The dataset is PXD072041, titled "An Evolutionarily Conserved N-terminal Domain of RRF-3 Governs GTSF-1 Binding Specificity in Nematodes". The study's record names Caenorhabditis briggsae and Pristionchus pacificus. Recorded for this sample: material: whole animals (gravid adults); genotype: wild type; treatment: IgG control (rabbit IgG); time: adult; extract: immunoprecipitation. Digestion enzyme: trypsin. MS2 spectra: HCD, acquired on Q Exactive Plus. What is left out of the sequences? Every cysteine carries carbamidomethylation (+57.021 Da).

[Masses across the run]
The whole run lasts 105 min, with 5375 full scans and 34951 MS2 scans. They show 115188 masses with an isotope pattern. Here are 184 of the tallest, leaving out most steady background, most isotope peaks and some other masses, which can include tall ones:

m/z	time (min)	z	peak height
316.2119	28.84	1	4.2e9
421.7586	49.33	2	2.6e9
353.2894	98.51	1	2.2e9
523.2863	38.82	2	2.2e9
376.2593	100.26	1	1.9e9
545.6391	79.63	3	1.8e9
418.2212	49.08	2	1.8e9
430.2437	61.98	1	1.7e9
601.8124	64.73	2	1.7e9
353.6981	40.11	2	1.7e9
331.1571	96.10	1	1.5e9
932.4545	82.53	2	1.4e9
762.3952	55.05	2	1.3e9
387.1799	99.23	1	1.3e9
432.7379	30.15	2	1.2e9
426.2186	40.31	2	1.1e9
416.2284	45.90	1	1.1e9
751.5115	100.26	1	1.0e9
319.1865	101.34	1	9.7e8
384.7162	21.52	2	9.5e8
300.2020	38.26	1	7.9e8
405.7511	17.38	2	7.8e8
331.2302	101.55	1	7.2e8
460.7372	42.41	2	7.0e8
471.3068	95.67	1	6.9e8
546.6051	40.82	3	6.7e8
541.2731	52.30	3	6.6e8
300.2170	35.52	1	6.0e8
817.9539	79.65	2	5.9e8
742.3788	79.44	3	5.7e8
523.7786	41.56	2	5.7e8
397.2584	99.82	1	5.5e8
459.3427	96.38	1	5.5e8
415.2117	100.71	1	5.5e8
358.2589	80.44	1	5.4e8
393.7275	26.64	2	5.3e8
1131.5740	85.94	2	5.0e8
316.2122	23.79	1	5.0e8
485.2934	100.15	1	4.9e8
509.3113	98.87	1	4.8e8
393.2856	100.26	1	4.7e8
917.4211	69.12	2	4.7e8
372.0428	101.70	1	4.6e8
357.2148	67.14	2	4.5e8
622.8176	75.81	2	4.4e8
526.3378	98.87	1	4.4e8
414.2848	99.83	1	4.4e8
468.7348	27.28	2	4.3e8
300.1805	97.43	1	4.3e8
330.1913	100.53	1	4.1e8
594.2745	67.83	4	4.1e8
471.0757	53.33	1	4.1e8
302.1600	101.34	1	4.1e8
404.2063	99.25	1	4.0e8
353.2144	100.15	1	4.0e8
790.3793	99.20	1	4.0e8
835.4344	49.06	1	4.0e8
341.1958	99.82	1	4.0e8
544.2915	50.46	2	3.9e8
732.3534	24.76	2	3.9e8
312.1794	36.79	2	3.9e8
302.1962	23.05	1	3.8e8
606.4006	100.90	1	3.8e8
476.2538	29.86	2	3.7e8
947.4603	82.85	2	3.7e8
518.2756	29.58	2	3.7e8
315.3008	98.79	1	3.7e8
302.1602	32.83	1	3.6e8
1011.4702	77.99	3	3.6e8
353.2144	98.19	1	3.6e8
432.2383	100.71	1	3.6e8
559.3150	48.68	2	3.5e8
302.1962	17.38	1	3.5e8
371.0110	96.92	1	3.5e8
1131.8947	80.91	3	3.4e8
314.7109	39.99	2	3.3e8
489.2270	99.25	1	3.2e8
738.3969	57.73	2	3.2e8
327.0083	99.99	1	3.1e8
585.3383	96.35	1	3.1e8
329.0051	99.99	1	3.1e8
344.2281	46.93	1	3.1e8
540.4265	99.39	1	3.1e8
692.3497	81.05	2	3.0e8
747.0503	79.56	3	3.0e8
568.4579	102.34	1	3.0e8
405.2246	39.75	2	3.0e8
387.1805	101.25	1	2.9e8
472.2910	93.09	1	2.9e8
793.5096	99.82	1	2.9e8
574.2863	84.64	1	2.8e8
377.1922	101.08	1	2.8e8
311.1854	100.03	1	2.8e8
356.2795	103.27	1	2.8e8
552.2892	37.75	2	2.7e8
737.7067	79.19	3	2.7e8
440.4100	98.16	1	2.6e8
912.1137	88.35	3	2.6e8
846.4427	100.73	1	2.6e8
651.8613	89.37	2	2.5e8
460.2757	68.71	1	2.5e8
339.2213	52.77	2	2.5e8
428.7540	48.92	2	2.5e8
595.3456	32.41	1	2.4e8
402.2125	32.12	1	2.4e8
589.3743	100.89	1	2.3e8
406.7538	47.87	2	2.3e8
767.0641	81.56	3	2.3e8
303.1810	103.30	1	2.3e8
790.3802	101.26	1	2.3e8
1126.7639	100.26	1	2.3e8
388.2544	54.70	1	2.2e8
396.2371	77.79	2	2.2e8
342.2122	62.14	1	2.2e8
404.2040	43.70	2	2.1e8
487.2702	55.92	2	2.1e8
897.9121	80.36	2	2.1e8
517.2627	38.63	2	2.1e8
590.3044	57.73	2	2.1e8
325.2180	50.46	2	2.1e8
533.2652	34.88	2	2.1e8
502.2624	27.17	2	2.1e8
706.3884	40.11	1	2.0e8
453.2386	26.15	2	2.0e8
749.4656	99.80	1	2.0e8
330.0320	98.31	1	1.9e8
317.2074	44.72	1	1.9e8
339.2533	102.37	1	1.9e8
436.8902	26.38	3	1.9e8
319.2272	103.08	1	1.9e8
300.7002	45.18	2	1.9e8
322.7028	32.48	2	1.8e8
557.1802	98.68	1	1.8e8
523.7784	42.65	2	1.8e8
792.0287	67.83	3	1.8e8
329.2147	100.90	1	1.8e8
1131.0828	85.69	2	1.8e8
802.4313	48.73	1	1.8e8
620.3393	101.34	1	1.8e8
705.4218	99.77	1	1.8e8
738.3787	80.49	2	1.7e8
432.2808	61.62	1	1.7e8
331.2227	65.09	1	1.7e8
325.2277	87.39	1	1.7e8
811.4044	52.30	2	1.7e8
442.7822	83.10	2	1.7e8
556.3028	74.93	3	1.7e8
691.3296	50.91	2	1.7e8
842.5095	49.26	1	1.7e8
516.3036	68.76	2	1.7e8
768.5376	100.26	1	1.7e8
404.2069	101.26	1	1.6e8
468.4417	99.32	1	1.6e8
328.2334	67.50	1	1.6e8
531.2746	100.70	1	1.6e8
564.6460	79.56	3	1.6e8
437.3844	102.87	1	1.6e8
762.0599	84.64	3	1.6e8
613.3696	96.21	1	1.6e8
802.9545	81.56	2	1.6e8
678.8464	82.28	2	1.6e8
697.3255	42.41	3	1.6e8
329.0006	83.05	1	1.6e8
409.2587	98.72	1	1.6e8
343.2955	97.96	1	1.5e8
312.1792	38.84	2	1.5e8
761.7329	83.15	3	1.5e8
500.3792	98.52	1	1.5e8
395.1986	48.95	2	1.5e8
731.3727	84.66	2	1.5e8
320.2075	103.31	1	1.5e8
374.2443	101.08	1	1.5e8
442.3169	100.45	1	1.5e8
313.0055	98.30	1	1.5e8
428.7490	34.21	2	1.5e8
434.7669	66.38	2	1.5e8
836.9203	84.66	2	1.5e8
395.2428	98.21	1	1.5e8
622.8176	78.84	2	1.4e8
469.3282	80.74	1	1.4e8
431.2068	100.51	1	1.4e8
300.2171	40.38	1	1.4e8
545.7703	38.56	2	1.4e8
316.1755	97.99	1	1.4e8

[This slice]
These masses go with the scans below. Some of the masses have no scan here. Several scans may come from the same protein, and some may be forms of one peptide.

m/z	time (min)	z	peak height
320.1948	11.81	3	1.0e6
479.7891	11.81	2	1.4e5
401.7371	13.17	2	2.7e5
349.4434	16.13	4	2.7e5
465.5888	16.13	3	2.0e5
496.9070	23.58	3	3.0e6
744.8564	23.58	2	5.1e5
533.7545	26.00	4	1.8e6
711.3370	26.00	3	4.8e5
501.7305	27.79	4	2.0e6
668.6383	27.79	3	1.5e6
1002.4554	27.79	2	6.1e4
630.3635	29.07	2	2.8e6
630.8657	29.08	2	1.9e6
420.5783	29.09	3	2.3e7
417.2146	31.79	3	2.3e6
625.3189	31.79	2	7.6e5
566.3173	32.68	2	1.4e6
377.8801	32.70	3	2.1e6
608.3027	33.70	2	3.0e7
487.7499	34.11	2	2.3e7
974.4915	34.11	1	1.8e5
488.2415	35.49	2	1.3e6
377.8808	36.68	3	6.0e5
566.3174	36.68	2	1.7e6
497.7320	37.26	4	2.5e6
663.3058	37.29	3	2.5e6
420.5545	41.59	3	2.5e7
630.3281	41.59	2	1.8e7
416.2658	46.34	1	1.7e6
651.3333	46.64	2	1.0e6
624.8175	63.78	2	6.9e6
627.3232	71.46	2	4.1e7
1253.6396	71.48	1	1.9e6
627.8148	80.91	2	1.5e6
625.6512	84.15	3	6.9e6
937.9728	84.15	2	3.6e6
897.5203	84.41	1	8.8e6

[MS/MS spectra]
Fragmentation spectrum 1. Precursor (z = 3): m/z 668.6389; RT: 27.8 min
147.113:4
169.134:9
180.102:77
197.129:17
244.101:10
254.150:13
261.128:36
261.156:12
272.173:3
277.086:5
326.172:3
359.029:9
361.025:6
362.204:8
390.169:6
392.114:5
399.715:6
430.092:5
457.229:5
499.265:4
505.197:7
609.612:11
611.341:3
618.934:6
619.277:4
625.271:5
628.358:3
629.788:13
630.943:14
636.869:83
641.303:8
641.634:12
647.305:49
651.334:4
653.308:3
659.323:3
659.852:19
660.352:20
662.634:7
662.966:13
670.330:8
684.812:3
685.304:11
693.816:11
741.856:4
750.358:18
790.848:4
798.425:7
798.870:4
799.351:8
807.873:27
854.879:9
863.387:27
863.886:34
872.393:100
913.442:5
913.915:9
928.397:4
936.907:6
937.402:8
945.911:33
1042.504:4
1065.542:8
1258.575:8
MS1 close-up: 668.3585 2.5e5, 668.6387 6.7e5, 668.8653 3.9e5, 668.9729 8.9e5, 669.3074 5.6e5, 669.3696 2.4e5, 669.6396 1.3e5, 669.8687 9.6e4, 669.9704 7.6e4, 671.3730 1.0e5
Identified fragments: 647.305: prec-CH4SO+++ | 261.128: b2 | 863.886: y15-NH3++ | 945.911: y16++ | 807.873: y14++ | 750.358: y13++ | 197.129: b2-CH4SO | 630.943: y16+++ | 629.788: y11++ | 662.966: prec-NH3+++ | 261.156: y2 | 693.816: y12++ | 685.304: y12-NH3++ | 913.915: y16-CH4SO++ | 937.402: y16-NH3++ | 799.351: y14-NH3++ | 670.330: y6 | 1258.575: y11 | 362.204: y3 | 505.197: b4 | 662.634: prec-H2O+++ | 798.425: y7 | 399.715: y7++ | 936.907: y16-H2O++ | 390.169: b3 | 277.086: int. M(ox)E | 457.229: y8++ | 913.442: y8 | 392.114: int. M(ox)ED | 1042.504: y9 | 798.870: y14-H2O++ | 499.265: y4 | 147.113: y1 | 684.812: y12-H2O++ | 326.172: b3-CH4SO | 653.308: y6-NH3
Assignment: LM(ox)EDLQSEEDKGNHTNK (confidence 99%)
Protein: Unc-54 (WBGene00117763, A0A2A6B7G8, Pristionchus pacificus)

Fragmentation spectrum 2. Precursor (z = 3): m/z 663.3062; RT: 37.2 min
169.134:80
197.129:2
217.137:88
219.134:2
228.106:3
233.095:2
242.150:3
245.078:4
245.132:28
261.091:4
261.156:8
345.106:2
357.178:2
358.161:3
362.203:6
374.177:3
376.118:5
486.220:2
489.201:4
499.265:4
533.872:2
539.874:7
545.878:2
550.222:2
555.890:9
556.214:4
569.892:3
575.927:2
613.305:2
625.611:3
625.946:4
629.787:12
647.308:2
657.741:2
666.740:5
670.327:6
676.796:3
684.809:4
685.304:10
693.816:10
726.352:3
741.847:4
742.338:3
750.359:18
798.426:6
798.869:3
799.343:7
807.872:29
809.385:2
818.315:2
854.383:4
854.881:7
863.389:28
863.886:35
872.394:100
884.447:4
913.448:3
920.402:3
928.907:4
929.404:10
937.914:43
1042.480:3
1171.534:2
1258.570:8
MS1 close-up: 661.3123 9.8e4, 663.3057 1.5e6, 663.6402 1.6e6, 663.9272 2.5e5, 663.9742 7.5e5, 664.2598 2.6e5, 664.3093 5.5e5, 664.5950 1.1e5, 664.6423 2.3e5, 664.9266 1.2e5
Against scan 1, the neutral mass is about 16.00 Da lighter. Shared peaks include scan 1's y6, y7, y8, y11, y11++, y12++, y13++ and y14++. Shifted by that mass, divided by the ion's charge: that scan's b2 to 245.132, b3 to 374.177, b4 to 489.201, y16++ to 937.914, y16+++ to 625.611.
Identified fragments: 872.394: y15++ | 217.137: a2 | 937.914: y16++ | 863.886: y15-NH3++ | 807.872: y14++ | 245.132: b2 | 863.389: y15-H2O++ | 750.359: y13++ | 629.787: y11++ | 693.816: y12++ | 685.304: y12-NH3++ | 1258.570: y11 | 261.156: y2 | 362.203: y3 | 670.327: y6 | 798.426: y7 | 376.118: int. MED | 625.946: y16+++ iso1 | 489.201: b4 | 245.078: int. ED | 741.847: y13-NH3++ | 261.091: int. ME | 928.907: y16-H2O++ | 499.265: y4 | 684.809: y12-H2O++ | 798.869: y14-H2O++ | 625.611: y16+++ | 913.448: y8 | 358.161: int. EDL | 242.150: int. LQ | 374.177: b3 | 613.305: y5 | 486.220: int. EDLQ | 1171.534: y10 | 233.095: int. ME-CO | 357.178: int. DLQ
Assignment: LMEDLQSEEDKGNHTNK (confidence 99%)
Protein: Unc-54 (WBGene00117763, A0A2A6B7G8, Pristionchus pacificus)

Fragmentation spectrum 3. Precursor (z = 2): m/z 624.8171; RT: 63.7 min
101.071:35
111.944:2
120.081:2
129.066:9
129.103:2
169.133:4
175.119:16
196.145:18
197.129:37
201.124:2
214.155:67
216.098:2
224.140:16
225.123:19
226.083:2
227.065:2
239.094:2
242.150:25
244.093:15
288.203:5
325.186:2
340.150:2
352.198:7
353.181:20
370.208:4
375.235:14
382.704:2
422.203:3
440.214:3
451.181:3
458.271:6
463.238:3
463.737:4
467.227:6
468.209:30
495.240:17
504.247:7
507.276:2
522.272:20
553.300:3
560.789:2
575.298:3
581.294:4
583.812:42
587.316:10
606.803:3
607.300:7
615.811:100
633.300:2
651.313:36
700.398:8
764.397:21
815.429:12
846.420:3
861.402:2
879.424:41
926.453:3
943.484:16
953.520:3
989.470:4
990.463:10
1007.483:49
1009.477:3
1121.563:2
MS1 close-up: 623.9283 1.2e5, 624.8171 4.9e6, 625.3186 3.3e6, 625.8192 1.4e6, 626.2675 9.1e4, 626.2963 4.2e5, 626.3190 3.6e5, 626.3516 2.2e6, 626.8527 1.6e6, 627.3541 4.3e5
Identified fragments: 615.811: prec-H2O++ | 214.155: a2 | 1007.483: y8 | 879.424: y7 | 651.313: y5 | 101.071: a1 | 468.209: b4-NH3 | 242.150: b2 | 764.397: y6 | 353.181: b3-NH3 | 522.272: y4 | 225.123: b2-NH3 | 495.240: y8-H2O++ | 224.140: b2-H2O | 943.484: y8-CH4SO | 175.119: y1 | 244.093: int. QD | 375.235: y3 | 815.429: y7-CH4SO | 587.316: y5-CH4SO | 990.463: y8-NH3 | 700.398: y6-CH4SO | 352.198: b3-H2O | 504.247: y8++ | 467.227: b4-H2O | 458.271: y4-CH4SO | 288.203: y2 | 581.294: b5-NH3 | 370.208: b3 | 989.470: y8-H2O | 440.214: y7++ | 633.300: y5-H2O | 560.789: y9++ | 216.098: int. QD-CO | 382.704: y6++ | 201.124: int. SL
Assignment: QIQDLEM(ox)SLR (confidence 99%)
Protein: Unc-54 (WBGene00117763, A0A2A6B7G8, Pristionchus pacificus)

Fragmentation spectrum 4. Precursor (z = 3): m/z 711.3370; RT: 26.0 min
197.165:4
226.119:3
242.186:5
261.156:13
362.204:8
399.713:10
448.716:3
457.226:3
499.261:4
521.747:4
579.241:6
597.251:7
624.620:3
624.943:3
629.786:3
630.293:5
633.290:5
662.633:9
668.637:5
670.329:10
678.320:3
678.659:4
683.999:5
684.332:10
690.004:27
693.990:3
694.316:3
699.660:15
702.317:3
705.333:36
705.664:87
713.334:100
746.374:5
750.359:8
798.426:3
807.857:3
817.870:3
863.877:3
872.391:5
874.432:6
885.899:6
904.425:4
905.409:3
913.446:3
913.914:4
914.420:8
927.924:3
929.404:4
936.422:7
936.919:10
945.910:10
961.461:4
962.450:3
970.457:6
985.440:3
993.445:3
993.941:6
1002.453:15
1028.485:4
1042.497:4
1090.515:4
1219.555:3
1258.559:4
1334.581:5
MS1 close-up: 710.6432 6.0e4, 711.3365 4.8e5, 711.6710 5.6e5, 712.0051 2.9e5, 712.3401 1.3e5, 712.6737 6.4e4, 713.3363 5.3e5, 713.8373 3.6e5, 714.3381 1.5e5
Relative to scan 1, the neutral mass is about 128.09 Da heavier. The peaks in common include scan 1's y7++, y8, y8++, y9, y11, y11++, y13++ and y16++. Moved by the same mass: scan 1's b4 to 633.290 (b5 here).
Identified fragments: 705.664: prec-NH3+++ | 705.333: prec-H2O+++ | 690.004: prec-CH4SO+++ | 1002.453: y17++ | 261.156: y2 | 399.713: y7++ | 945.910: y16++ | 936.919: b16++ iso1 | 670.329: y6 | 914.420: y16-CH4SO++ iso1 | 362.204: y3 | 750.359: y13++ | 936.422: b16++ | 874.432: b7 | 970.457: y17-CH4SO++ | 993.941: y17-NH3++ | 885.899: b15++ | 242.186: b2 | 1334.581: b11 | 633.290: b5 | 746.374: b6 | 872.391: y15++ | 630.293: y11++ iso1 | 668.637: y17+++ | 1042.497: y9 | 961.461: b8 | 913.914: y16-CH4SO++ | 1258.559: y11 | 499.261: y4 | 521.747: y9++ | 1090.515: b9 | 913.446: y8 | 457.226: y8++ | 629.786: y11++ | 1219.555: b10 | 798.426: y7 | 448.716: y8-NH3++ | 863.877: y15-NH3++ | 927.924: b16-NH3++ | 993.445: b17++
Assignment: KLM(ox)EDLQSEEDKGNHTNK (confidence 99%)
Protein: Unc-54 (WBGene00117763, A0A2A6B7G8, Pristionchus pacificus)

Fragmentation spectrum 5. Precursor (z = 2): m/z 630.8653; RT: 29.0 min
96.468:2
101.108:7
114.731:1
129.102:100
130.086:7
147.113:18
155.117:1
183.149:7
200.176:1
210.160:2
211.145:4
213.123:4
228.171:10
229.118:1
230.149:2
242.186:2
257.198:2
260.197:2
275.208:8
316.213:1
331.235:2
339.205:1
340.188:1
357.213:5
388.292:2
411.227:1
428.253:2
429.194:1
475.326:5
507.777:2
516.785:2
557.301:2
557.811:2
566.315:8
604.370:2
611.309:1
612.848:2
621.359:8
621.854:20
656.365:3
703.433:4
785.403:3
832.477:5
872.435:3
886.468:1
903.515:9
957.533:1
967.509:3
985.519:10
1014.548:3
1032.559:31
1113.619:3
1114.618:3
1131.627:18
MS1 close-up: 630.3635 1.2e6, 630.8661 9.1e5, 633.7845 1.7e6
Identified fragments: 129.102: y1-H2O | 1032.559: y9 | 621.854: prec-NH3++ | 1131.627: y10 | 147.113: y1 | 228.171: b2 | 985.519: b9 | 903.515: y8 | 621.359: prec-H2O++ | 566.315: y10++ | 275.208: y2 | 101.108: a1 | 130.086: y1-NH3 | 475.326: y4 | 832.477: y7 | 357.213: b3 | 703.433: y6 | 211.145: b2-NH3 | 1114.618: b10 iso1 | 785.403: b7 | 1113.619: b10 | 1014.548: y9-H2O | 656.365: b6 | 872.435: b8 | 967.509: b9-H2O | 604.370: y5 | 242.186: int. LK | 210.160: b2-H2O | 516.785: y9++ | 428.253: b4 | 507.777: y9-H2O++ | 257.198: y2-H2O | 388.292: y3 | 340.188: b3-NH3 | 229.118: int. VE | 339.205: b3-H2O | 411.227: b4-NH3 | 200.176: a2
Assignment: KVEAEVESLKK at M+1 (confidence 99%)
Protein: Unc-54 (WBGene00117763, A0A2A6B7G8, Pristionchus pacificus)

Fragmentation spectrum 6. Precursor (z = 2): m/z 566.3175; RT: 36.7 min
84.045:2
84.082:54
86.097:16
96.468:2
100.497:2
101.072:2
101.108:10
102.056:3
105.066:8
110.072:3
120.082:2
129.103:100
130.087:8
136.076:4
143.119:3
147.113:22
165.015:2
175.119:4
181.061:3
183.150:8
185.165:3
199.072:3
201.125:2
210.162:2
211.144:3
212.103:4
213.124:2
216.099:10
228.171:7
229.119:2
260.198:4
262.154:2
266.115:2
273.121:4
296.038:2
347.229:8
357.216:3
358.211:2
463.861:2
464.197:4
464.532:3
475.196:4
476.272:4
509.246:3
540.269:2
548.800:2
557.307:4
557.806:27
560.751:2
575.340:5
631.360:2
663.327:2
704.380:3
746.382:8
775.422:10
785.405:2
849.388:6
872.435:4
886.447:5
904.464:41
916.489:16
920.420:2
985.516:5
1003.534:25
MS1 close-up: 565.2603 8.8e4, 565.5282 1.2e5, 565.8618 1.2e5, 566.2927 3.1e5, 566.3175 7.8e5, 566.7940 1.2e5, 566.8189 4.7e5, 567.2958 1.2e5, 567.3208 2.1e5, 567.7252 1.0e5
Identified fragments: 129.103: y1-H2O | 84.082: K-NH3 immonium | 904.464: y8 | 557.806: prec-NH3++ | 1003.534: y9 | 147.113: y1 | 86.097: L/I immonium | 775.422: y7 | 101.108: a1 | 347.229: y3 | 130.087: y1-NH3 | 228.171: b2 | 886.447: y8-H2O | 575.340: y5 | 985.516: b9 | 476.272: y4 | 260.198: y2 | 557.307: prec-H2O++ | 872.435: b8 | 211.144: b2-NH3 | 704.380: y6 | 357.216: b3 | 102.056: E immonium | 785.405: b7 | 229.119: int. VE | 84.045: E-H2O immonium | 210.162: b2-H2O | 201.125: int. SL | 540.269: b5-NH3
Assignment: KVEAEVESLK (confidence 99%)
Protein: Unc-54 (WBGene00117763, A0A2A6B7G8, Pristionchus pacificus)

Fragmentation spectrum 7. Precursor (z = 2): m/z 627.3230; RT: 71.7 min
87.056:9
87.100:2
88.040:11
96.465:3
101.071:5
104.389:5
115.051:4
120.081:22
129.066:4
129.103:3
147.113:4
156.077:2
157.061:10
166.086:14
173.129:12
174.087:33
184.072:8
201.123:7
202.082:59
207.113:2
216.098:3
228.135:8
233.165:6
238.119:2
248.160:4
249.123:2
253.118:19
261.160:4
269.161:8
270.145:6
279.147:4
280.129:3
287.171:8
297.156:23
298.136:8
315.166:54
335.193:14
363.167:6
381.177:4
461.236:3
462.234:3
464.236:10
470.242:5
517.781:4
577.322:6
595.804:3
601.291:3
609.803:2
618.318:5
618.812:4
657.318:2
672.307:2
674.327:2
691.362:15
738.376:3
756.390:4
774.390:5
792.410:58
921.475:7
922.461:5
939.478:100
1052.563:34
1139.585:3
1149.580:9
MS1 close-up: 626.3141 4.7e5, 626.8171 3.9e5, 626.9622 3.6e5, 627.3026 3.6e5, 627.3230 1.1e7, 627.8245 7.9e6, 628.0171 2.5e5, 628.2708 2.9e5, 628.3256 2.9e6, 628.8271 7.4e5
Identified fragments: 939.478: y8 | 202.082: b2 | 792.410: y7 | 315.166: b3 | 1052.563: y9 | 174.087: a2 | 297.156: b3-H2O | 120.081: F immonium | 691.362: y6 | 335.193: y3 | 173.129: int. SL-CO | 464.236: y4 | 87.056: a1 | 298.136: b3-NH3 | 287.171: a3 | 184.072: b2-H2O | 228.135: int. NL | 201.123: int. SL | 921.475: y8-H2O | 577.322: y5 | 233.165: int. LF-CO | 363.167: int. FTN | 618.318: prec-H2O++ | 470.242: y8++ | 147.113: y1 | 618.812: prec-NH3++ | 517.781: y9-H2O++ | 248.160: y2 | 261.160: int. LF | 461.236: y8-H2O++ | 462.234: b4 | 1139.585: y10 | 216.098: int. TN | 129.103: y1-H2O | 249.123: int. FT
Assignment: NSLFTNLESTK (confidence 99%)
Protein: Unc-54 (WBGene00117763, A0A2A6B7G8, Pristionchus pacificus)

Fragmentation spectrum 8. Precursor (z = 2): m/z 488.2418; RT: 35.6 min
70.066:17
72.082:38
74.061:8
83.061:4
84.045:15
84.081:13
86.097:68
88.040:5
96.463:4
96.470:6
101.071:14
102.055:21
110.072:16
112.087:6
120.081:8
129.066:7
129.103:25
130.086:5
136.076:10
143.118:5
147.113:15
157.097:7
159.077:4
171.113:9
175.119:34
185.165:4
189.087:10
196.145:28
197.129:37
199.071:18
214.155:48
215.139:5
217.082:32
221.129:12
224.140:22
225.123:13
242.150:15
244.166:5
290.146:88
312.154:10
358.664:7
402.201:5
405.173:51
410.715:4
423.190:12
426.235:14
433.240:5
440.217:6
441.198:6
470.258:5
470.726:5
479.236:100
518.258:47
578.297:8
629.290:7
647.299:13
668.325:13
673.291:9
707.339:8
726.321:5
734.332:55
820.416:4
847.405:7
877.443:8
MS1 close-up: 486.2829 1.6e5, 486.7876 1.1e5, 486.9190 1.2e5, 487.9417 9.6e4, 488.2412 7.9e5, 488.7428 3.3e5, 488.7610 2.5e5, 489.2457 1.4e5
Identified fragments: 479.236: prec-H2O++ | 290.146: y2 | 86.097: L/I immonium | 734.332: y6 | 405.173: y3 | 214.155: a2 | 518.258: y4 | 175.119: y1 | 217.082: int. SE | 224.140: b2-H2O | 102.055: E immonium | 199.071: int. SE-H2O | 84.045: E-H2O immonium | 242.150: b2 | 101.071: a1 | 647.299: y5 | 668.325: b6-H2O | 225.123: b2-NH3 | 312.154: b3-NH3 | 189.087: int. SE-CO | 629.290: y5-H2O | 358.664: y6-H2O++ | 112.087: R-NH3 immonium | 440.217: b4-H2O | 441.198: b4-NH3 | 88.040: D immonium
Assignment: QLSELN(deam)DR (confidence 99%)
Protein: Unc-54 (WBGene00117763, A0A2A6B7G8, Pristionchus pacificus)

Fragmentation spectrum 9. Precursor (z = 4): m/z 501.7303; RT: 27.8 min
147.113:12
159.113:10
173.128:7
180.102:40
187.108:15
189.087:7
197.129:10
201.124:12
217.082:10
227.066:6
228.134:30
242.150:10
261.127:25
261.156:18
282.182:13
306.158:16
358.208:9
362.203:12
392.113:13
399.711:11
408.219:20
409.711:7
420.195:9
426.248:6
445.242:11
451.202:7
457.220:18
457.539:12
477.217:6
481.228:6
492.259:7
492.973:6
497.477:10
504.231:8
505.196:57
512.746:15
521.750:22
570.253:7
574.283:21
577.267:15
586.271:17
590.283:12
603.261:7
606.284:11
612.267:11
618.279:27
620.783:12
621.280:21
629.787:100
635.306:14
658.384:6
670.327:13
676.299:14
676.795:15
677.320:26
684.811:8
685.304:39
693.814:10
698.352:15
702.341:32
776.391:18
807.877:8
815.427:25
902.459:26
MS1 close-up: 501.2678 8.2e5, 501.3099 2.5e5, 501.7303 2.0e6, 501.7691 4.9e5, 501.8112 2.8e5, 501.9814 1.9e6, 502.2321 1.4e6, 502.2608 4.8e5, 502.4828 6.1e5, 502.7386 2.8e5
The same neutral mass as scan 1, at another charge and at about the same time. Shared peaks include scan 1's y1, y2, y3, y6, y7++, y11++, y12++ and y14++.
Identified fragments: 629.787: y11++ | 505.196: b4 | 685.304: y12-NH3++ | 618.279: b5 | 261.127: b2 | 521.750: y9++ | 621.280: y11-NH3++ | 261.156: y2 | 586.271: y10++ | 512.746: y9-H2O++ | 577.267: y10-H2O++ | 392.113: int. M(ox)ED | 670.327: y6 | 590.283: a5 | 620.783: y11-H2O++ | 147.113: y1 | 362.203: y3 | 399.711: y7++ | 217.082: int. SE | 693.814: y12++ | 242.150: int. LQ | 497.477: prec-NH3++++ | 197.129: b2-CH4SO | 420.195: y11+++ | 684.811: y12-H2O++ | 807.877: y14++ | 189.087: int. SE-CO
Assignment: LM(ox)EDLQSEEDKGNHTNK (confidence 99%)
Protein: Unc-54 (WBGene00117763, A0A2A6B7G8, Pristionchus pacificus)

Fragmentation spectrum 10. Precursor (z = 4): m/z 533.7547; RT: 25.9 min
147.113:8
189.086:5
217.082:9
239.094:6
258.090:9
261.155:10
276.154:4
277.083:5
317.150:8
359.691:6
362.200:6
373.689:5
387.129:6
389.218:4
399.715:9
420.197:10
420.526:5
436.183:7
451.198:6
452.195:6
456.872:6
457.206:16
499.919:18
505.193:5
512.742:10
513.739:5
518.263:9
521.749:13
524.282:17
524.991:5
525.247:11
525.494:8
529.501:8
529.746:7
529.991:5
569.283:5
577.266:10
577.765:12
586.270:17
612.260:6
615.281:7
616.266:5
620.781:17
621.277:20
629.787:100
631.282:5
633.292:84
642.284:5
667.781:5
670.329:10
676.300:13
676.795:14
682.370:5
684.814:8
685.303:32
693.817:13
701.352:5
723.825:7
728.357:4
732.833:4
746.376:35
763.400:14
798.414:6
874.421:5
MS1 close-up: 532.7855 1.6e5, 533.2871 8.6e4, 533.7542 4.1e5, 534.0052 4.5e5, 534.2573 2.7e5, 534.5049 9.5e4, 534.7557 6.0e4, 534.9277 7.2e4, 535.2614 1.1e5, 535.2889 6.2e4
The same neutral mass as scan 4, in a different charge state and at about the same time. Recurring here: scan 4's b7, y2, y3, y6, y7, y7++, y9++ and y11++.
Identified fragments: 629.787: y11++ | 633.292: b5 | 746.376: b6 | 685.303: y12-NH3++ | 621.277: y11-NH3++ | 620.781: y11-H2O++ | 586.270: y10++ | 693.817: y12++ | 521.749: y9++ | 577.765: y10-NH3++ | 420.197: y11+++ | 577.266: y10-H2O++ | 670.329: y6 | 512.742: y9-H2O++ | 261.155: y2 | 518.263: b4 | 399.715: y7++ | 217.082: int. SE | 529.501: prec-NH3++++ | 317.150: b5++ | 147.113: y1 | 684.814: y12-H2O++ | 615.281: b5-H2O | 362.200: y3 | 798.414: y7 | 874.421: b7 | 667.781: b11++ | 616.266: b5-NH3 | 189.086: int. SE-CO | 505.193: int. LM(ox)ED | 373.689: b6++ | 277.083: int. M(ox)E | 389.218: b3 | 728.357: b6-H2O
Assignment: KLM(ox)EDLQSEEDKGNHTNK (confidence 99%)
Protein: Unc-54 (WBGene00117763, A0A2A6B7G8, Pristionchus pacificus)

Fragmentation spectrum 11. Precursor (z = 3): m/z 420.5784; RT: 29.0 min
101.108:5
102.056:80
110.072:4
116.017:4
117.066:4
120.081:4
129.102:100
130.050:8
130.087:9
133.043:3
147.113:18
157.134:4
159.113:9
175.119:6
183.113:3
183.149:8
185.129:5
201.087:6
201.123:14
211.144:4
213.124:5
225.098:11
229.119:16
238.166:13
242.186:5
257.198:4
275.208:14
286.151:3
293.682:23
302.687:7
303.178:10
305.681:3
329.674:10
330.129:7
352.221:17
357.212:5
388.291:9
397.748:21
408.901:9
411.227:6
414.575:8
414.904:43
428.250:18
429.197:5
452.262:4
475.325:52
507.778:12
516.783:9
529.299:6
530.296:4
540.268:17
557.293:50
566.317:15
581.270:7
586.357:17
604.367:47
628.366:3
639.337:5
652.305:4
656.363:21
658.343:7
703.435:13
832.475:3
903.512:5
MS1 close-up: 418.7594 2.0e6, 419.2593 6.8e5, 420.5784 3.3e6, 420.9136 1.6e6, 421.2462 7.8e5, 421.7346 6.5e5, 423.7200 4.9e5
Compared with scan 6, the neutral mass is about 128.09 Da heavier. The peaks in common include that scan's b3 and y1. Shifted by that mass: that scan's y2 to 388.291 (y3 here), y3 to 475.325 (y4 here), y4 to 604.367 (y5 here), y5 to 703.435 (y6 here), y6 to 832.475 (y7 here).
Identified fragments: 129.102: y1-H2O | 102.056: E immonium | 475.325: y4 | 557.293: b5 | 604.367: y5 | 414.904: prec-NH3+++ | 293.682: y5-H2O++ | 656.363: b6 | 147.113: y1 | 428.250: b4 | 352.221: y6++ | 586.357: y5-H2O | 540.268: b5-NH3 | 229.119: int. VE | 566.317: y10++ | 275.208: y2 | 201.123: int. SL | 238.166: y4++ | 703.435: y6 | 507.778: y9-H2O++ | 516.783: y9++ | 130.087: y1-NH3 | 388.291: y3 | 414.575: prec-H2O+++ | 302.687: y5++ | 330.129: int. EAE | 201.087: int. EA | 411.227: b4-NH3 | 529.299: a5 | 242.186: int. LK | 639.337: b6-NH3 | 903.512: y8 | 357.212: b3 | 429.197: int. VEAE | 101.108: a1 | 452.262: y8++ | 257.198: y2-H2O | 211.144: b2-NH3 | 183.113: int. SL-H2O | 628.366: a6 | 832.475: y7
Assignment: KVEAEVESLKK (confidence 99%)
Protein: Unc-54 (WBGene00117763, A0A2A6B7G8, Pristionchus pacificus)

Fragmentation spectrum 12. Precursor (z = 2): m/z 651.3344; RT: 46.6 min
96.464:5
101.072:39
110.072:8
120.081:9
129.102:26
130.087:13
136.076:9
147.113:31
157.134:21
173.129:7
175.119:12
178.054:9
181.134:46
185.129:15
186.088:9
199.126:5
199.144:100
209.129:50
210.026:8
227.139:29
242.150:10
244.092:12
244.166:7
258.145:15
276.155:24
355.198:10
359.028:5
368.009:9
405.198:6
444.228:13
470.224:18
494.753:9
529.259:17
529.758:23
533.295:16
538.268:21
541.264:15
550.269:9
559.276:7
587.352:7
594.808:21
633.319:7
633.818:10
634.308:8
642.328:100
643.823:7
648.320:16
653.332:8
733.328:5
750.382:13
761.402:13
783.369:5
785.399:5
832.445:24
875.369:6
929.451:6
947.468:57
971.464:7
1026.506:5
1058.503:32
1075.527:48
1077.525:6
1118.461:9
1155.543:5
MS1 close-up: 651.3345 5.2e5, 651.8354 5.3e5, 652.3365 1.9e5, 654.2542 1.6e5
Identified fragments: 199.144: a2 | 642.328: prec-H2O++ | 947.468: y8 | 209.129: b2-H2O | 1075.527: y9 | 101.072: Q immonium | 1058.503: y9-NH3 | 147.113: y1 | 227.139: b2 | 129.102: y1-H2O | 832.445: y7 | 276.155: y2 | 529.758: y9-NH3++ | 538.268: y9++ | 594.808: y10++ | 157.134: int. AL-CO | 470.224: b4 | 529.259: y9-H2O++ | 533.295: y4 | 648.320: y5 | 541.264: b5 | 185.129: int. AL | 258.145: y2-H2O | 761.402: y6 | 130.087: y1-NH3 | 244.092: int. QD | 355.198: b3 | 242.150: int. LQ | 929.451: y8-H2O | 405.198: y3 | 1026.506: b9 | 1155.543: b10
Assignment: (ac)-ALQDALDKEEK (confidence 85%)
Protein: Unc-54 (WBGene00117763, A0A2A6B7G8, Pristionchus pacificus)

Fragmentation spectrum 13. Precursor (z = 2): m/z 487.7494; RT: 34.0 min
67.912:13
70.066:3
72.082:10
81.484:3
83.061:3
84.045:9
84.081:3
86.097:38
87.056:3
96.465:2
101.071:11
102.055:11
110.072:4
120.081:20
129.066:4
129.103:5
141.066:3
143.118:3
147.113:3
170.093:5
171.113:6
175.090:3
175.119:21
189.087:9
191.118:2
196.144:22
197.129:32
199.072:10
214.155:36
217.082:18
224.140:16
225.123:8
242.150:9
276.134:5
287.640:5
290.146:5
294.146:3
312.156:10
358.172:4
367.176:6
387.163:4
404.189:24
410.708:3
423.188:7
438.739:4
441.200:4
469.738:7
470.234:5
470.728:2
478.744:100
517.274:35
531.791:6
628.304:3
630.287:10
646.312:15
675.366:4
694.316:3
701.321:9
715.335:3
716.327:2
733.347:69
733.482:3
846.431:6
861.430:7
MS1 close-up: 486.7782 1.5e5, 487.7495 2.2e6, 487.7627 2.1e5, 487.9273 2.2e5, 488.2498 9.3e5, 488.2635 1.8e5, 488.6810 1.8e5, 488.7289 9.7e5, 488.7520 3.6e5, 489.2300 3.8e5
Compared with scan 8, the neutral mass is about 0.98 Da lighter. The peaks in common include scan 8's b2, y1 and y2. Shifted by that mass: scan 8's y3 to 404.189, y4 to 517.274, y5 to 646.312, y6 to 733.347.
Identified fragments: 478.744: prec-H2O++ | 733.347: y6 | 86.097: L/I immonium | 214.155: a2 | 517.274: y4 | 404.189: y3 | 175.119: y1 | 217.082: int. SE | 224.140: b2-H2O | 646.312: y5 | 101.071: a1 | 102.055: E immonium | 199.072: int. SE-H2O | 312.156: b3-NH3 | 84.045: E-H2O immonium | 189.087: int. SE-CO | 242.150: b2 | 225.123: b2-NH3 | 846.431: y7 | 367.176: y6++ | 290.146: y2 | 387.163: y3-NH3 | 358.172: y6-H2O++ | 441.200: b4-NH3 | 628.304: y5-H2O | 87.056: N immonium | 715.335: y6-H2O | 716.327: y6-NH3
Assignment: QLSELNDR (confidence 99%)
Protein: Unc-54 (WBGene00117763, A0A2A6B7G8, Pristionchus pacificus)

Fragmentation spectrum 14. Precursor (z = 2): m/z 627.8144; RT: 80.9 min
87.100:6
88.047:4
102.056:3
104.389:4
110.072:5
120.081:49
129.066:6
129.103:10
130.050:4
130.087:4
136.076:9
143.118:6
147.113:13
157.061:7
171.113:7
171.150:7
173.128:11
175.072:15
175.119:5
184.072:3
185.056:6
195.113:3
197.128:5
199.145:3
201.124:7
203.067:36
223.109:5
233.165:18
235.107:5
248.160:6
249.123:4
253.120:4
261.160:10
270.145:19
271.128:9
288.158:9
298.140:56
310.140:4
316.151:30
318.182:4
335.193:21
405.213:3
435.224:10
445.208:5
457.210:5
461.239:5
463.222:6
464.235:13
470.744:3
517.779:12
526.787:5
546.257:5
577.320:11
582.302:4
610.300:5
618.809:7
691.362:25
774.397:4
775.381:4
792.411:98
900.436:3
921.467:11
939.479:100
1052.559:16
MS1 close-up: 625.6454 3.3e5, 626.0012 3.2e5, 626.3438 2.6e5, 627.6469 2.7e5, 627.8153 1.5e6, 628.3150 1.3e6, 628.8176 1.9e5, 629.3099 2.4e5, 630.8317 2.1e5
Compared with scan 7, the neutral mass is about 0.98 Da heavier. Recurring here: that scan's y2, y3, y4, y5, y6, y7, y8 and y9. Moved by the same mass: scan 7's b2 to 203.067, b3 to 316.151, b4 to 463.222.
Identified fragments: 939.479: y8 | 792.411: y7 | 298.140: b3-H2O | 120.081: F immonium | 203.067: b2 | 316.151: b3 | 691.362: y6 | 335.193: y3 | 233.165: int. LF-CO | 1052.559: y9 | 175.072: a2 | 464.235: y4 | 147.113: y1 | 517.779: y9-H2O++ | 577.320: y5 | 173.128: int. SL-CO | 921.467: y8-H2O | 129.103: y1-H2O | 261.160: int. LF | 435.224: a4 | 288.158: a3 | 618.809: prec-H2O++ | 201.124: int. SL | 248.160: y2 | 185.056: b2-H2O | 463.222: b4 | 546.257: b5-H2O | 526.787: y9++ | 461.239: y8-H2O++ | 445.208: b4-H2O | 774.397: y7-H2O | 775.381: y7-NH3 | 249.123: int. FT | 130.087: y1-NH3 | 102.056: E immonium
Assignment: N(deam)SLFTNLESTK (confidence 99%)
Protein: Unc-54 (WBGene00117763, A0A2A6B7G8, Pristionchus pacificus)

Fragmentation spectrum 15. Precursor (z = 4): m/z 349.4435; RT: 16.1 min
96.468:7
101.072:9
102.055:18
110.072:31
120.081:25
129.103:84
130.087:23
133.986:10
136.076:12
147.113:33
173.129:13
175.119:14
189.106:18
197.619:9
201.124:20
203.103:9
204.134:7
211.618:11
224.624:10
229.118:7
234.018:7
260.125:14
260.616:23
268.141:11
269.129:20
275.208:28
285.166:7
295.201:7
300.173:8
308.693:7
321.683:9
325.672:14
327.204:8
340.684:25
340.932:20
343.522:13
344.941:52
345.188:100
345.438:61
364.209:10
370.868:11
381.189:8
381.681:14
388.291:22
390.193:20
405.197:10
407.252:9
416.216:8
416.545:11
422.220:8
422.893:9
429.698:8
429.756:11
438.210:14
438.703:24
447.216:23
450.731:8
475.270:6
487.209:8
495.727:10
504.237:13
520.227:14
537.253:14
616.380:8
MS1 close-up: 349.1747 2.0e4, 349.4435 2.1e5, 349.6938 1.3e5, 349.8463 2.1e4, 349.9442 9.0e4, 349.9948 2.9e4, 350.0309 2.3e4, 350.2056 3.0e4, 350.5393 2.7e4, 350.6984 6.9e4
Identified fragments: 345.188: prec-NH3++++ | 129.103: y1-H2O | 345.438: prec-NH3++++ iso1 | 344.941: prec-H2O++++ | 147.113: y1 | 110.072: H immonium | 275.208: y2 | 438.703: b7-NH3++ | 260.616: b4-NH3++ | 130.087: y1-NH3 | 447.216: b7++ | 388.291: y3 | 201.124: int. DL-CO | 269.129: b4++ | 390.193: b6++ | 102.055: E immonium | 537.253: b4 | 260.125: b4-H2O++ | 381.681: b6-NH3++ | 438.210: b7-H2O++ | 520.227: b4-NH3 | 325.672: b5++ | 504.237: b8++ | 268.141: b2-NH3 | 211.618: b3++ | 429.756: y7++ | 370.868: y9+++ | 364.209: y6-H2O++ | 495.727: b8-NH3++ | 405.197: b3-NH3 | 203.103: b3-NH3++ | 101.072: a1 | 616.380: y5 | 381.189: b6-H2O++ | 308.693: y5++ | 285.166: b2 | 229.118: int. DL
Assignment: QRHDLENNLKK (confidence 99%)
Protein: Unc-54 (WBGene00117763, A0A2A6B7G8, Pristionchus pacificus)

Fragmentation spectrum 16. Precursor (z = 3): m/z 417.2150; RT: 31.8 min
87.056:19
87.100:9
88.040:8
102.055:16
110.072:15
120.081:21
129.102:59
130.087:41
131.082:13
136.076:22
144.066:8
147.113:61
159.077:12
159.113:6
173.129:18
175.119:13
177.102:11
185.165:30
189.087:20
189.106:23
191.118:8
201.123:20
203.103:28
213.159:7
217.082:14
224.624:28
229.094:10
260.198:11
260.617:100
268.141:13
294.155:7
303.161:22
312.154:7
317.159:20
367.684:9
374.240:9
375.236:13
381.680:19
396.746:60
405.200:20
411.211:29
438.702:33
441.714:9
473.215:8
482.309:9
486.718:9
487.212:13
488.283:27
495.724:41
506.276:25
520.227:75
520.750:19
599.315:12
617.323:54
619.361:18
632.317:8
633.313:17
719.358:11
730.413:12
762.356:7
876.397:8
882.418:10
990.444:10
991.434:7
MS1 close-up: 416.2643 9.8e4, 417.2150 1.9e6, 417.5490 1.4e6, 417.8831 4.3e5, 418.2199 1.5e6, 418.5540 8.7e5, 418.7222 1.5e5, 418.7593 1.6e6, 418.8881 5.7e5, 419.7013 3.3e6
Identified fragments: 260.617: b4++ | 520.227: b4 | 147.113: y1 | 129.102: y1-H2O | 617.323: y5 | 495.724: b8++ | 130.087: y1-NH3 | 438.702: b7++ | 411.211: prec-H2O+++ | 203.103: b3++ | 488.283: y4 | 317.159: b5++ | 405.200: b3 | 87.056: N immonium | 381.680: b6++ | 633.313: b5 | 102.055: E immonium | 110.072: H immonium | 487.212: b8-NH3++ | 268.141: b2 | 730.413: y6 | 599.315: y5-H2O | 260.198: y2 | 229.094: int. NN | 990.444: b8 | 486.718: b8-H2O++ | 374.240: y3 | 876.397: b7 | 88.040: D immonium | 762.356: b6
Assignment: (pyro)-QRHDLENNLK (confidence 99%)
Protein: Unc-54 (WBGene00117763, A0A2A6B7G8, Pristionchus pacificus)

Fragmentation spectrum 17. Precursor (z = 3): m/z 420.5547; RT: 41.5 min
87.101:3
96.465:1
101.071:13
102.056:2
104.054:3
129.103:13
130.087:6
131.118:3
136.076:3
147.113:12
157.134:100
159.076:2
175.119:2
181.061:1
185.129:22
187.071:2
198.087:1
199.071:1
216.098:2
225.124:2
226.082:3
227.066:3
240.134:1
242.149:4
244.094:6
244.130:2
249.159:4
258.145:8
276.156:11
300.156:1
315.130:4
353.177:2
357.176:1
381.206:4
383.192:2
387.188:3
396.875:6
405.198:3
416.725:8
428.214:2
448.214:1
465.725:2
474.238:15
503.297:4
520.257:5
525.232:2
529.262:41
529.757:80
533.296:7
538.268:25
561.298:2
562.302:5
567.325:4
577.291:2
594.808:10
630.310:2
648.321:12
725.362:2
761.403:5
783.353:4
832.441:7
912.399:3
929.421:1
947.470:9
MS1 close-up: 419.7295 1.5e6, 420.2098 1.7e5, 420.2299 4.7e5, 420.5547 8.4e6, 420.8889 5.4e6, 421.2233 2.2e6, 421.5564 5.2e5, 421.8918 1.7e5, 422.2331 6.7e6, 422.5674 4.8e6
Relative to scan 12, the neutral mass is about 42.01 Da lighter. Recurring here: scan 12's y3, y4, y5, y6, y7, y8, y9++ and y10++. Moved by the same mass: scan 12's b2 to 185.129, b4 to 428.214.
Identified fragments: 157.134: a2 | 529.757: y9-NH3++ | 529.262: y9-H2O++ | 538.268: y9++ | 185.129: b2 | 474.238: y8++ | 101.071: Q immonium | 129.103: y1-H2O | 147.113: y1 | 648.321: y5 | 276.156: y2 | 594.808: y10++ | 947.470: y8 | 258.145: y2-H2O | 416.725: y7++ | 832.441: y7 | 533.296: y4 | 244.094: int. QD | 396.875: y10+++ | 130.087: y1-NH3 | 761.403: y6 | 242.149: int. LQ | 315.130: int. QDA | 381.206: y6++ | 387.188: y3-H2O | 405.198: y3 | 630.310: y5-H2O | 465.725: y8-NH3++ | 187.071: int. DA | 102.056: E immonium | 159.076: int. DA-CO | 428.214: b4 | 216.098: int. QD-CO | 244.130: int. DK | 357.176: int. LQD | 300.156: int. DAL
Assignment: ALQDALDKEEK (confidence 99%)
Protein: Unc-54 (WBGene00117763, A0A2A6B7G8, Pristionchus pacificus)

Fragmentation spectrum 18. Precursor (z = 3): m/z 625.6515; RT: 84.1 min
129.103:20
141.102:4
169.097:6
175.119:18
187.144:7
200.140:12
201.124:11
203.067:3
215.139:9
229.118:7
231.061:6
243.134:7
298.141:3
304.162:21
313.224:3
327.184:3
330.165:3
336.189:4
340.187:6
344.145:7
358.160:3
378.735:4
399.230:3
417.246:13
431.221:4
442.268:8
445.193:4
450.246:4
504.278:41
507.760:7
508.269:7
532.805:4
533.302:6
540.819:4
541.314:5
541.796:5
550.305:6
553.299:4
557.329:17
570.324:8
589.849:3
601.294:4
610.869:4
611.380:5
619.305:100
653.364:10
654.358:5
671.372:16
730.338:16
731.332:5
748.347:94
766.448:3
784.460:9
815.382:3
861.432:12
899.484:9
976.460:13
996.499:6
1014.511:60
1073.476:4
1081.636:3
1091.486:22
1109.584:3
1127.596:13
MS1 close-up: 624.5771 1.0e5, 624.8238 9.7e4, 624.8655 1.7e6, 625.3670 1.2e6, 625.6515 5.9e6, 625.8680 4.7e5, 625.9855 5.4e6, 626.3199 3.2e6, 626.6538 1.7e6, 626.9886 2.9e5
Identified fragments: 619.305: y5 | 748.347: y6 | 1014.511: b9 | 504.278: y4 | 1091.486: y9 | 304.162: y2 | 175.119: y1 | 730.338: y6-H2O | 671.372: b6 | 1127.596: b10 | 417.246: y3 | 976.460: y8 | 861.432: y7 | 200.140: b2 | 201.124: int. SL | 653.364: b6-H2O | 215.139: int. TL | 784.460: b7 | 899.484: b8 | 442.268: b4 | 570.324: b5 | 243.134: int. LE | 507.760: b9++ | 229.118: int. LD | 187.144: int. TL-CO | 344.145: int. LDD | 996.499: b9-H2O | 231.061: int. DD | 601.294: y5-H2O | 445.193: int. TLDD | 431.221: y7++ | 1073.476: y9-H2O | 450.246: b8++ | 336.189: b6++ | 553.299: b5-NH3 | 313.224: b3 | 1109.584: b10-H2O | 330.165: int. TLD | 358.160: int. DLE | 203.067: int. DS | 766.448: b7-H2O | 327.184: b6-H2O++
Assignment: AKLEQTLDDLEDSLER (confidence 95%)
Protein: Unc-54 (WBGene00117763, A0A2A6B7G8, Pristionchus pacificus)

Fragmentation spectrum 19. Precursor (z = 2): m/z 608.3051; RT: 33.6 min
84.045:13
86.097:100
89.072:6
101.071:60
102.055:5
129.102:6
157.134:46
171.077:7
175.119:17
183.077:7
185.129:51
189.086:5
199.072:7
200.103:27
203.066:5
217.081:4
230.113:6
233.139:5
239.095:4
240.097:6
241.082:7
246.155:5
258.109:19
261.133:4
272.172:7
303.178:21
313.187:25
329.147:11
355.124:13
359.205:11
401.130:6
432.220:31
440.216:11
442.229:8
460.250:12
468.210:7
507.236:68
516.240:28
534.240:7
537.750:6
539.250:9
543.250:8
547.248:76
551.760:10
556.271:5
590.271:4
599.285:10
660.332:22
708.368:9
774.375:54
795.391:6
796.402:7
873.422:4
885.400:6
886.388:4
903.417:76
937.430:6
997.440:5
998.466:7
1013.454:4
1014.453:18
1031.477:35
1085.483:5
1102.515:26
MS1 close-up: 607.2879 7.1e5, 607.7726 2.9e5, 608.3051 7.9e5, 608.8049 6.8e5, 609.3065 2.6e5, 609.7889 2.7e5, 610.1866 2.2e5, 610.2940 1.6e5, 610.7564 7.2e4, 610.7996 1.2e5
Identified fragments: 86.097: L/I immonium | 547.248: y5 | 903.417: y8 | 507.236: y9-H2O++ | 101.071: Q immonium | 774.375: y7 | 185.129: b2 | 157.134: a2 | 1031.477: y9 | 432.220: y4 | 516.240: y9++ | 200.103: int. AQ | 1102.515: y10 | 313.187: b3 | 660.332: y6 | 303.178: y3 | 258.109: int. QE | 1014.453: y9-NH3 | 175.119: y1 | 84.045: E-H2O immonium | 329.147: int. AQE | 551.760: y10++ | 539.250: b5-NH3 | 442.229: b4 | 543.250: y10-NH3++ | 230.113: int. QE-CO | 885.400: y8-H2O | 240.097: int. QE-H2O | 556.271: b5 | 102.055: E immonium | 1085.483: y10-NH3 | 246.155: y2 | 886.388: y8-NH3
Assignment: IAQENIDEGAR (confidence 99%)
Protein: Unc-54 (WBGene00117763, A0A2A6B7G8, Pristionchus pacificus)

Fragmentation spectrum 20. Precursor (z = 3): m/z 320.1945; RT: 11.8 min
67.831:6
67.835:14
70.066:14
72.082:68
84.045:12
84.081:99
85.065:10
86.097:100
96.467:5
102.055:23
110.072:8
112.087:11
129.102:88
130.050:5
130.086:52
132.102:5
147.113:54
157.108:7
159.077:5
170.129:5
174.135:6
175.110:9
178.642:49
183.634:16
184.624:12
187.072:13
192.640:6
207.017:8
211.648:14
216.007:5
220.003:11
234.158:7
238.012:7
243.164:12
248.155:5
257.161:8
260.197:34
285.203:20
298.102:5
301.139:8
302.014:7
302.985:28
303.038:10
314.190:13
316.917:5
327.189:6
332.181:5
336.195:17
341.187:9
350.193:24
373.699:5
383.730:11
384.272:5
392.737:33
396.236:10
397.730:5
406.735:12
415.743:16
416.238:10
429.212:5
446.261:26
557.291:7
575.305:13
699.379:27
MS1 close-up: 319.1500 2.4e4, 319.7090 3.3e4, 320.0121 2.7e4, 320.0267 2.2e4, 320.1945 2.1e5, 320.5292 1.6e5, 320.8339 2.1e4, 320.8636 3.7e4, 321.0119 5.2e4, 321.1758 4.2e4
Identified fragments: 86.097: L/I immonium | 84.081: K-NH3 immonium | 129.102: y1-H2O | 72.082: V immonium | 147.113: y1 | 130.086: y1-NH3 | 260.197: y2 | 699.379: b6 | 446.261: y4 | 350.193: b6++ | 102.055: E immonium | 285.203: b2 | 183.634: b3-H2O++ | 575.305: y5 | 187.072: int. EG | 314.190: prec-H2O+++ | 84.045: E-H2O immonium | 406.735: b7++ | 112.087: R-NH3 immonium | 341.187: b6-H2O++ | 257.161: b4++ | 557.291: y5-H2O | 192.640: b3++ | 384.272: b3 | 248.155: b4-H2O++ | 397.730: b7-H2O++ | 159.077: int. EG-CO
Assignment: RKVEGELK (confidence 99%)
Protein: Unc-54 (WBGene00117763, A0A2A6B7G8, Pristionchus pacificus)

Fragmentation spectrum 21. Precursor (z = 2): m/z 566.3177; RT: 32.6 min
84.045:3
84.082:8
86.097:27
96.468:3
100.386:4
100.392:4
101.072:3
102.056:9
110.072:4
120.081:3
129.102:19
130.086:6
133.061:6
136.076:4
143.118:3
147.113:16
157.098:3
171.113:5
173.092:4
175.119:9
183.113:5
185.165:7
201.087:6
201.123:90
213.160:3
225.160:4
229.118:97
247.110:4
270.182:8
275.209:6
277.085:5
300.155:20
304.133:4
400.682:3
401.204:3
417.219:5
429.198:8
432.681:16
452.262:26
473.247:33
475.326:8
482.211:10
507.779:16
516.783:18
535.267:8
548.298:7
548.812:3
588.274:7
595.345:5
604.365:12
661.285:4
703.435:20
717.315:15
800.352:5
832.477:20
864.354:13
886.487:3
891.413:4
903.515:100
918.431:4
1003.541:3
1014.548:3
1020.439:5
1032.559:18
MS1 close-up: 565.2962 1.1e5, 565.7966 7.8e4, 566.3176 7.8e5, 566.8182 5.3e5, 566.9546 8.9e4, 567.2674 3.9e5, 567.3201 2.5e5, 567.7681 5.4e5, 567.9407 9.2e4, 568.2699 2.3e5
Relative to scan 11, this peptide measures about 128.09 Da lighter. Shared peaks include scan 11's y2, y4, y5, y6, y7, y8, y8++ and y9++. Shifted by that mass: that scan's b3 to 229.118 (b2 here), b4 to 300.155 (b3 here), b5 to 429.198 (b4 here).
Identified fragments: 903.515: y8 | 229.118: b2 | 201.123: a2 | 86.097: L/I immonium | 452.262: y8++ | 703.435: y6 | 832.477: y7 | 300.155: b3 | 129.102: y1-H2O | 1032.559: y9 | 516.783: y9++ | 507.779: y9-H2O++ | 147.113: y1 | 604.365: y5 | 102.056: E immonium | 84.082: K-NH3 immonium | 475.326: y4 | 429.198: b4 | 201.087: int. EA | 275.209: y2 | 130.086: y1-NH3 | 173.092: int. EA-CO | 1014.548: y9-H2O | 401.204: a4 | 886.487: y8-NH3 | 84.045: E-H2O immonium
Assignment: VEAEVESLKK (confidence 99%)
Protein: Unc-54 (WBGene00117763, A0A2A6B7G8, Pristionchus pacificus)
Another precursor seems to contribute: LGVM(ox)EDPSNR, 2+, precursor 567.27. Ions: 171.113: b2 | 175.119: y1 | 270.182: b3 | 417.219: b4 | 473.247: y4 | 588.274: y5 | 661.285: b6 | 717.315: y6 | 864.354: y7 | 1020.439: y9

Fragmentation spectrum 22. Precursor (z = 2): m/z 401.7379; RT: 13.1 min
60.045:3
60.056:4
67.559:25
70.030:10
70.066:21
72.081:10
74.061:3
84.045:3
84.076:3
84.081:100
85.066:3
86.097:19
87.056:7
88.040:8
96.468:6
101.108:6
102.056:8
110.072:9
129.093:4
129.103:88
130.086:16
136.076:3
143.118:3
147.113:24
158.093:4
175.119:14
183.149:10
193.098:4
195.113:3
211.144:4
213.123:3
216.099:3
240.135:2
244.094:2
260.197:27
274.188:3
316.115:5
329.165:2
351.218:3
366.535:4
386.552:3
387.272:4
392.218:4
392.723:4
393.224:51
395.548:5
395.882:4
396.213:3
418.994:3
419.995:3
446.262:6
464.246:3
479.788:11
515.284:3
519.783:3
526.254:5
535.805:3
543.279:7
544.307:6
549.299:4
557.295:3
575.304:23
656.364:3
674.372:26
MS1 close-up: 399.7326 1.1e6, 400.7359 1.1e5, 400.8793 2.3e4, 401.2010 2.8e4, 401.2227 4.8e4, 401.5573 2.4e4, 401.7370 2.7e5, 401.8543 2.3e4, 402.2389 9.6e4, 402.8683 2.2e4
Relative to scan 20, this peptide measures about 156.10 Da lighter. Shared peaks include scan 20's y1, y2, y4 and y5. Moved by the same mass: scan 20's b6 to 543.279 (b5 here).
Identified fragments: 84.081: K-NH3 immonium | 129.103: y1-H2O | 393.224: prec-NH3++ | 260.197: y2 | 674.372: y6 | 147.113: y1 | 575.304: y5 | 86.097: L/I immonium | 130.086: y1-NH3 | 72.081: V immonium | 102.056: E immonium | 543.279: b5 | 446.262: y4 | 101.108: a1 | 316.115: int. EGE | 526.254: b5-NH3 | 211.144: b2-NH3 | 656.364: b6 | 557.295: y5-H2O | 515.284: a5 | 84.045: E-H2O immonium
Assignment: KVEGELK (confidence 98%)
Protein: Unc-54 (WBGene00117763, A0A2A6B7G8, Pristionchus pacificus)

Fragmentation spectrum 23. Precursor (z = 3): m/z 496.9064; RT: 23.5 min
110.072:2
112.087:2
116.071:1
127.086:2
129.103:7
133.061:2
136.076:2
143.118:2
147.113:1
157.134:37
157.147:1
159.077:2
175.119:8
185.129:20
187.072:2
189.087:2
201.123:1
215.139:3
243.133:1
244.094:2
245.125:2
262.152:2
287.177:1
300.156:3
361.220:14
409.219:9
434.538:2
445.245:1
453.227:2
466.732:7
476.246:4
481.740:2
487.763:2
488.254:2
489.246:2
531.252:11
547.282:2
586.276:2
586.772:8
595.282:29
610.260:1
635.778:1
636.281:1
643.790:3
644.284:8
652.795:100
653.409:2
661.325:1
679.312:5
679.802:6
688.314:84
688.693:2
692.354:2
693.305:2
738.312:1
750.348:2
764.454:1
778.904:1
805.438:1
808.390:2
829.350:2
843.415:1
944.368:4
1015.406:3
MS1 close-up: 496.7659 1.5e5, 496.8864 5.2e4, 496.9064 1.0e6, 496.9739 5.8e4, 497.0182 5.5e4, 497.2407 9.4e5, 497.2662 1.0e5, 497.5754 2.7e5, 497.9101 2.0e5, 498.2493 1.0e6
Identified fragments: 652.795: y11++ | 688.314: y12++ | 157.134: a2 | 595.282: y10++ | 185.129: b2 | 361.220: y3 | 531.252: y9++ | 409.219: y7++ | 586.772: y10-NH3++ | 175.119: y1 | 644.284: y11-NH3++ | 466.732: y8++ | 679.802: y12-NH3++ | 679.312: y12-H2O++ | 476.246: y4 | 643.790: y11-H2O++ | 300.156: b3 | 586.276: y10-H2O++ | 262.152: y2 | 244.094: int. DQ | 187.072: int. AD | 547.282: y5 | 245.125: y2-NH3 | 159.077: int. AD-CO | 112.087: R-NH3 immonium | 661.325: y6
Assignment: LADQEDRNADVSR (confidence 99%)
Protein: Unc-54 (WBGene00117763, A0A2A6B7G8, Pristionchus pacificus)

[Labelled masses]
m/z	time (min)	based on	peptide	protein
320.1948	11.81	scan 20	RKVEGELK	Unc-54 (A0A2A6B7G8)
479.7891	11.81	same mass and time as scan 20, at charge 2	RKVEGELK	Unc-54 (A0A2A6B7G8)
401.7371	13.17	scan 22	KVEGELK	Unc-54 (A0A2A6B7G8)
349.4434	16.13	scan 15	QRHDLENNLKK	Unc-54 (A0A2A6B7G8)
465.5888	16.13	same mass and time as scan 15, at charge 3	QRHDLENNLKK	Unc-54 (A0A2A6B7G8)
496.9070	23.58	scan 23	LADQEDRNADVSR	Unc-54 (A0A2A6B7G8)
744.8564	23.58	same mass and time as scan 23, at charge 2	LADQEDRNADVSR	Unc-54 (A0A2A6B7G8)
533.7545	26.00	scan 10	KLM(ox)EDLQSEEDKGNHTNK	Unc-54 (A0A2A6B7G8)
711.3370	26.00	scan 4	KLM(ox)EDLQSEEDKGNHTNK	Unc-54 (A0A2A6B7G8)
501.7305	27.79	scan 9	LM(ox)EDLQSEEDKGNHTNK	Unc-54 (A0A2A6B7G8)
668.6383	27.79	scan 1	LM(ox)EDLQSEEDKGNHTNK	Unc-54 (A0A2A6B7G8)
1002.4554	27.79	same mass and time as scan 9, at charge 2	LM(ox)EDLQSEEDKGNHTNK	Unc-54 (A0A2A6B7G8)
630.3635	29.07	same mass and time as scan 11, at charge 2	KVEAEVESLKK	Unc-54 (A0A2A6B7G8)
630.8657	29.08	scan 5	KVEAEVESLKK at M+1	Unc-54 (A0A2A6B7G8)
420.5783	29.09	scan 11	KVEAEVESLKK	Unc-54 (A0A2A6B7G8)
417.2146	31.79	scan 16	(pyro)-QRHDLENNLK	Unc-54 (A0A2A6B7G8)
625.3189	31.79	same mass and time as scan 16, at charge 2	(pyro)-QRHDLENNLK	Unc-54 (A0A2A6B7G8)
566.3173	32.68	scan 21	VEAEVESLKK	Unc-54 (A0A2A6B7G8)
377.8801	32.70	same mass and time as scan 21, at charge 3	VEAEVESLKK	Unc-54 (A0A2A6B7G8)
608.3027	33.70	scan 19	IAQENIDEGAR	Unc-54 (A0A2A6B7G8)
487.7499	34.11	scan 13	QLSELNDR	Unc-54 (A0A2A6B7G8)
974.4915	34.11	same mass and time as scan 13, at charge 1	QLSELNDR	Unc-54 (A0A2A6B7G8)
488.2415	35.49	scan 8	QLSELN(deam)DR	Unc-54 (A0A2A6B7G8)
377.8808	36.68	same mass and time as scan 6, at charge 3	KVEAEVESLK	Unc-54 (A0A2A6B7G8)
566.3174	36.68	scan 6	KVEAEVESLK	Unc-54 (A0A2A6B7G8)
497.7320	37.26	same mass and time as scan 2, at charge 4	LMEDLQSEEDKGNHTNK	Unc-54 (A0A2A6B7G8)
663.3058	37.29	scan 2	LMEDLQSEEDKGNHTNK	Unc-54 (A0A2A6B7G8)
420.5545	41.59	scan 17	ALQDALDKEEK	Unc-54 (A0A2A6B7G8)
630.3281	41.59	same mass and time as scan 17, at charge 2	ALQDALDKEEK	Unc-54 (A0A2A6B7G8)
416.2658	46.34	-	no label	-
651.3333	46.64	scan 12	(ac)-ALQDALDKEEK	Unc-54 (A0A2A6B7G8)
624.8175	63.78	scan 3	QIQDLEM(ox)SLR	Unc-54 (A0A2A6B7G8)
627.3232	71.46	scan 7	NSLFTNLESTK	Unc-54 (A0A2A6B7G8)
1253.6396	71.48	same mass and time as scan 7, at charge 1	NSLFTNLESTK	Unc-54 (A0A2A6B7G8)
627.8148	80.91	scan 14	N(deam)SLFTNLESTK	Unc-54 (A0A2A6B7G8)
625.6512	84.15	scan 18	AKLEQTLDDLEDSLER	Unc-54 (A0A2A6B7G8)
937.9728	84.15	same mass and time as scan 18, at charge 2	AKLEQTLDDLEDSLER	Unc-54 (A0A2A6B7G8)
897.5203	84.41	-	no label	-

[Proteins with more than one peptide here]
- Scans 1, 2, 3, 4, 5, 6, 7, 8, 9, 10, 11, 12, 13, 14, 15, 16, 17, 18, 19, 20, 21, 22 and 23: 16 peptides of Unc-54 (WBGene00117763, A0A2A6B7G8, Pristionchus pacificus). These scans cover residues 877-887, 904-914, 937-957, 961-981, 1024-1041, 1044-1059 and 1072-1101 of its 1973 residues.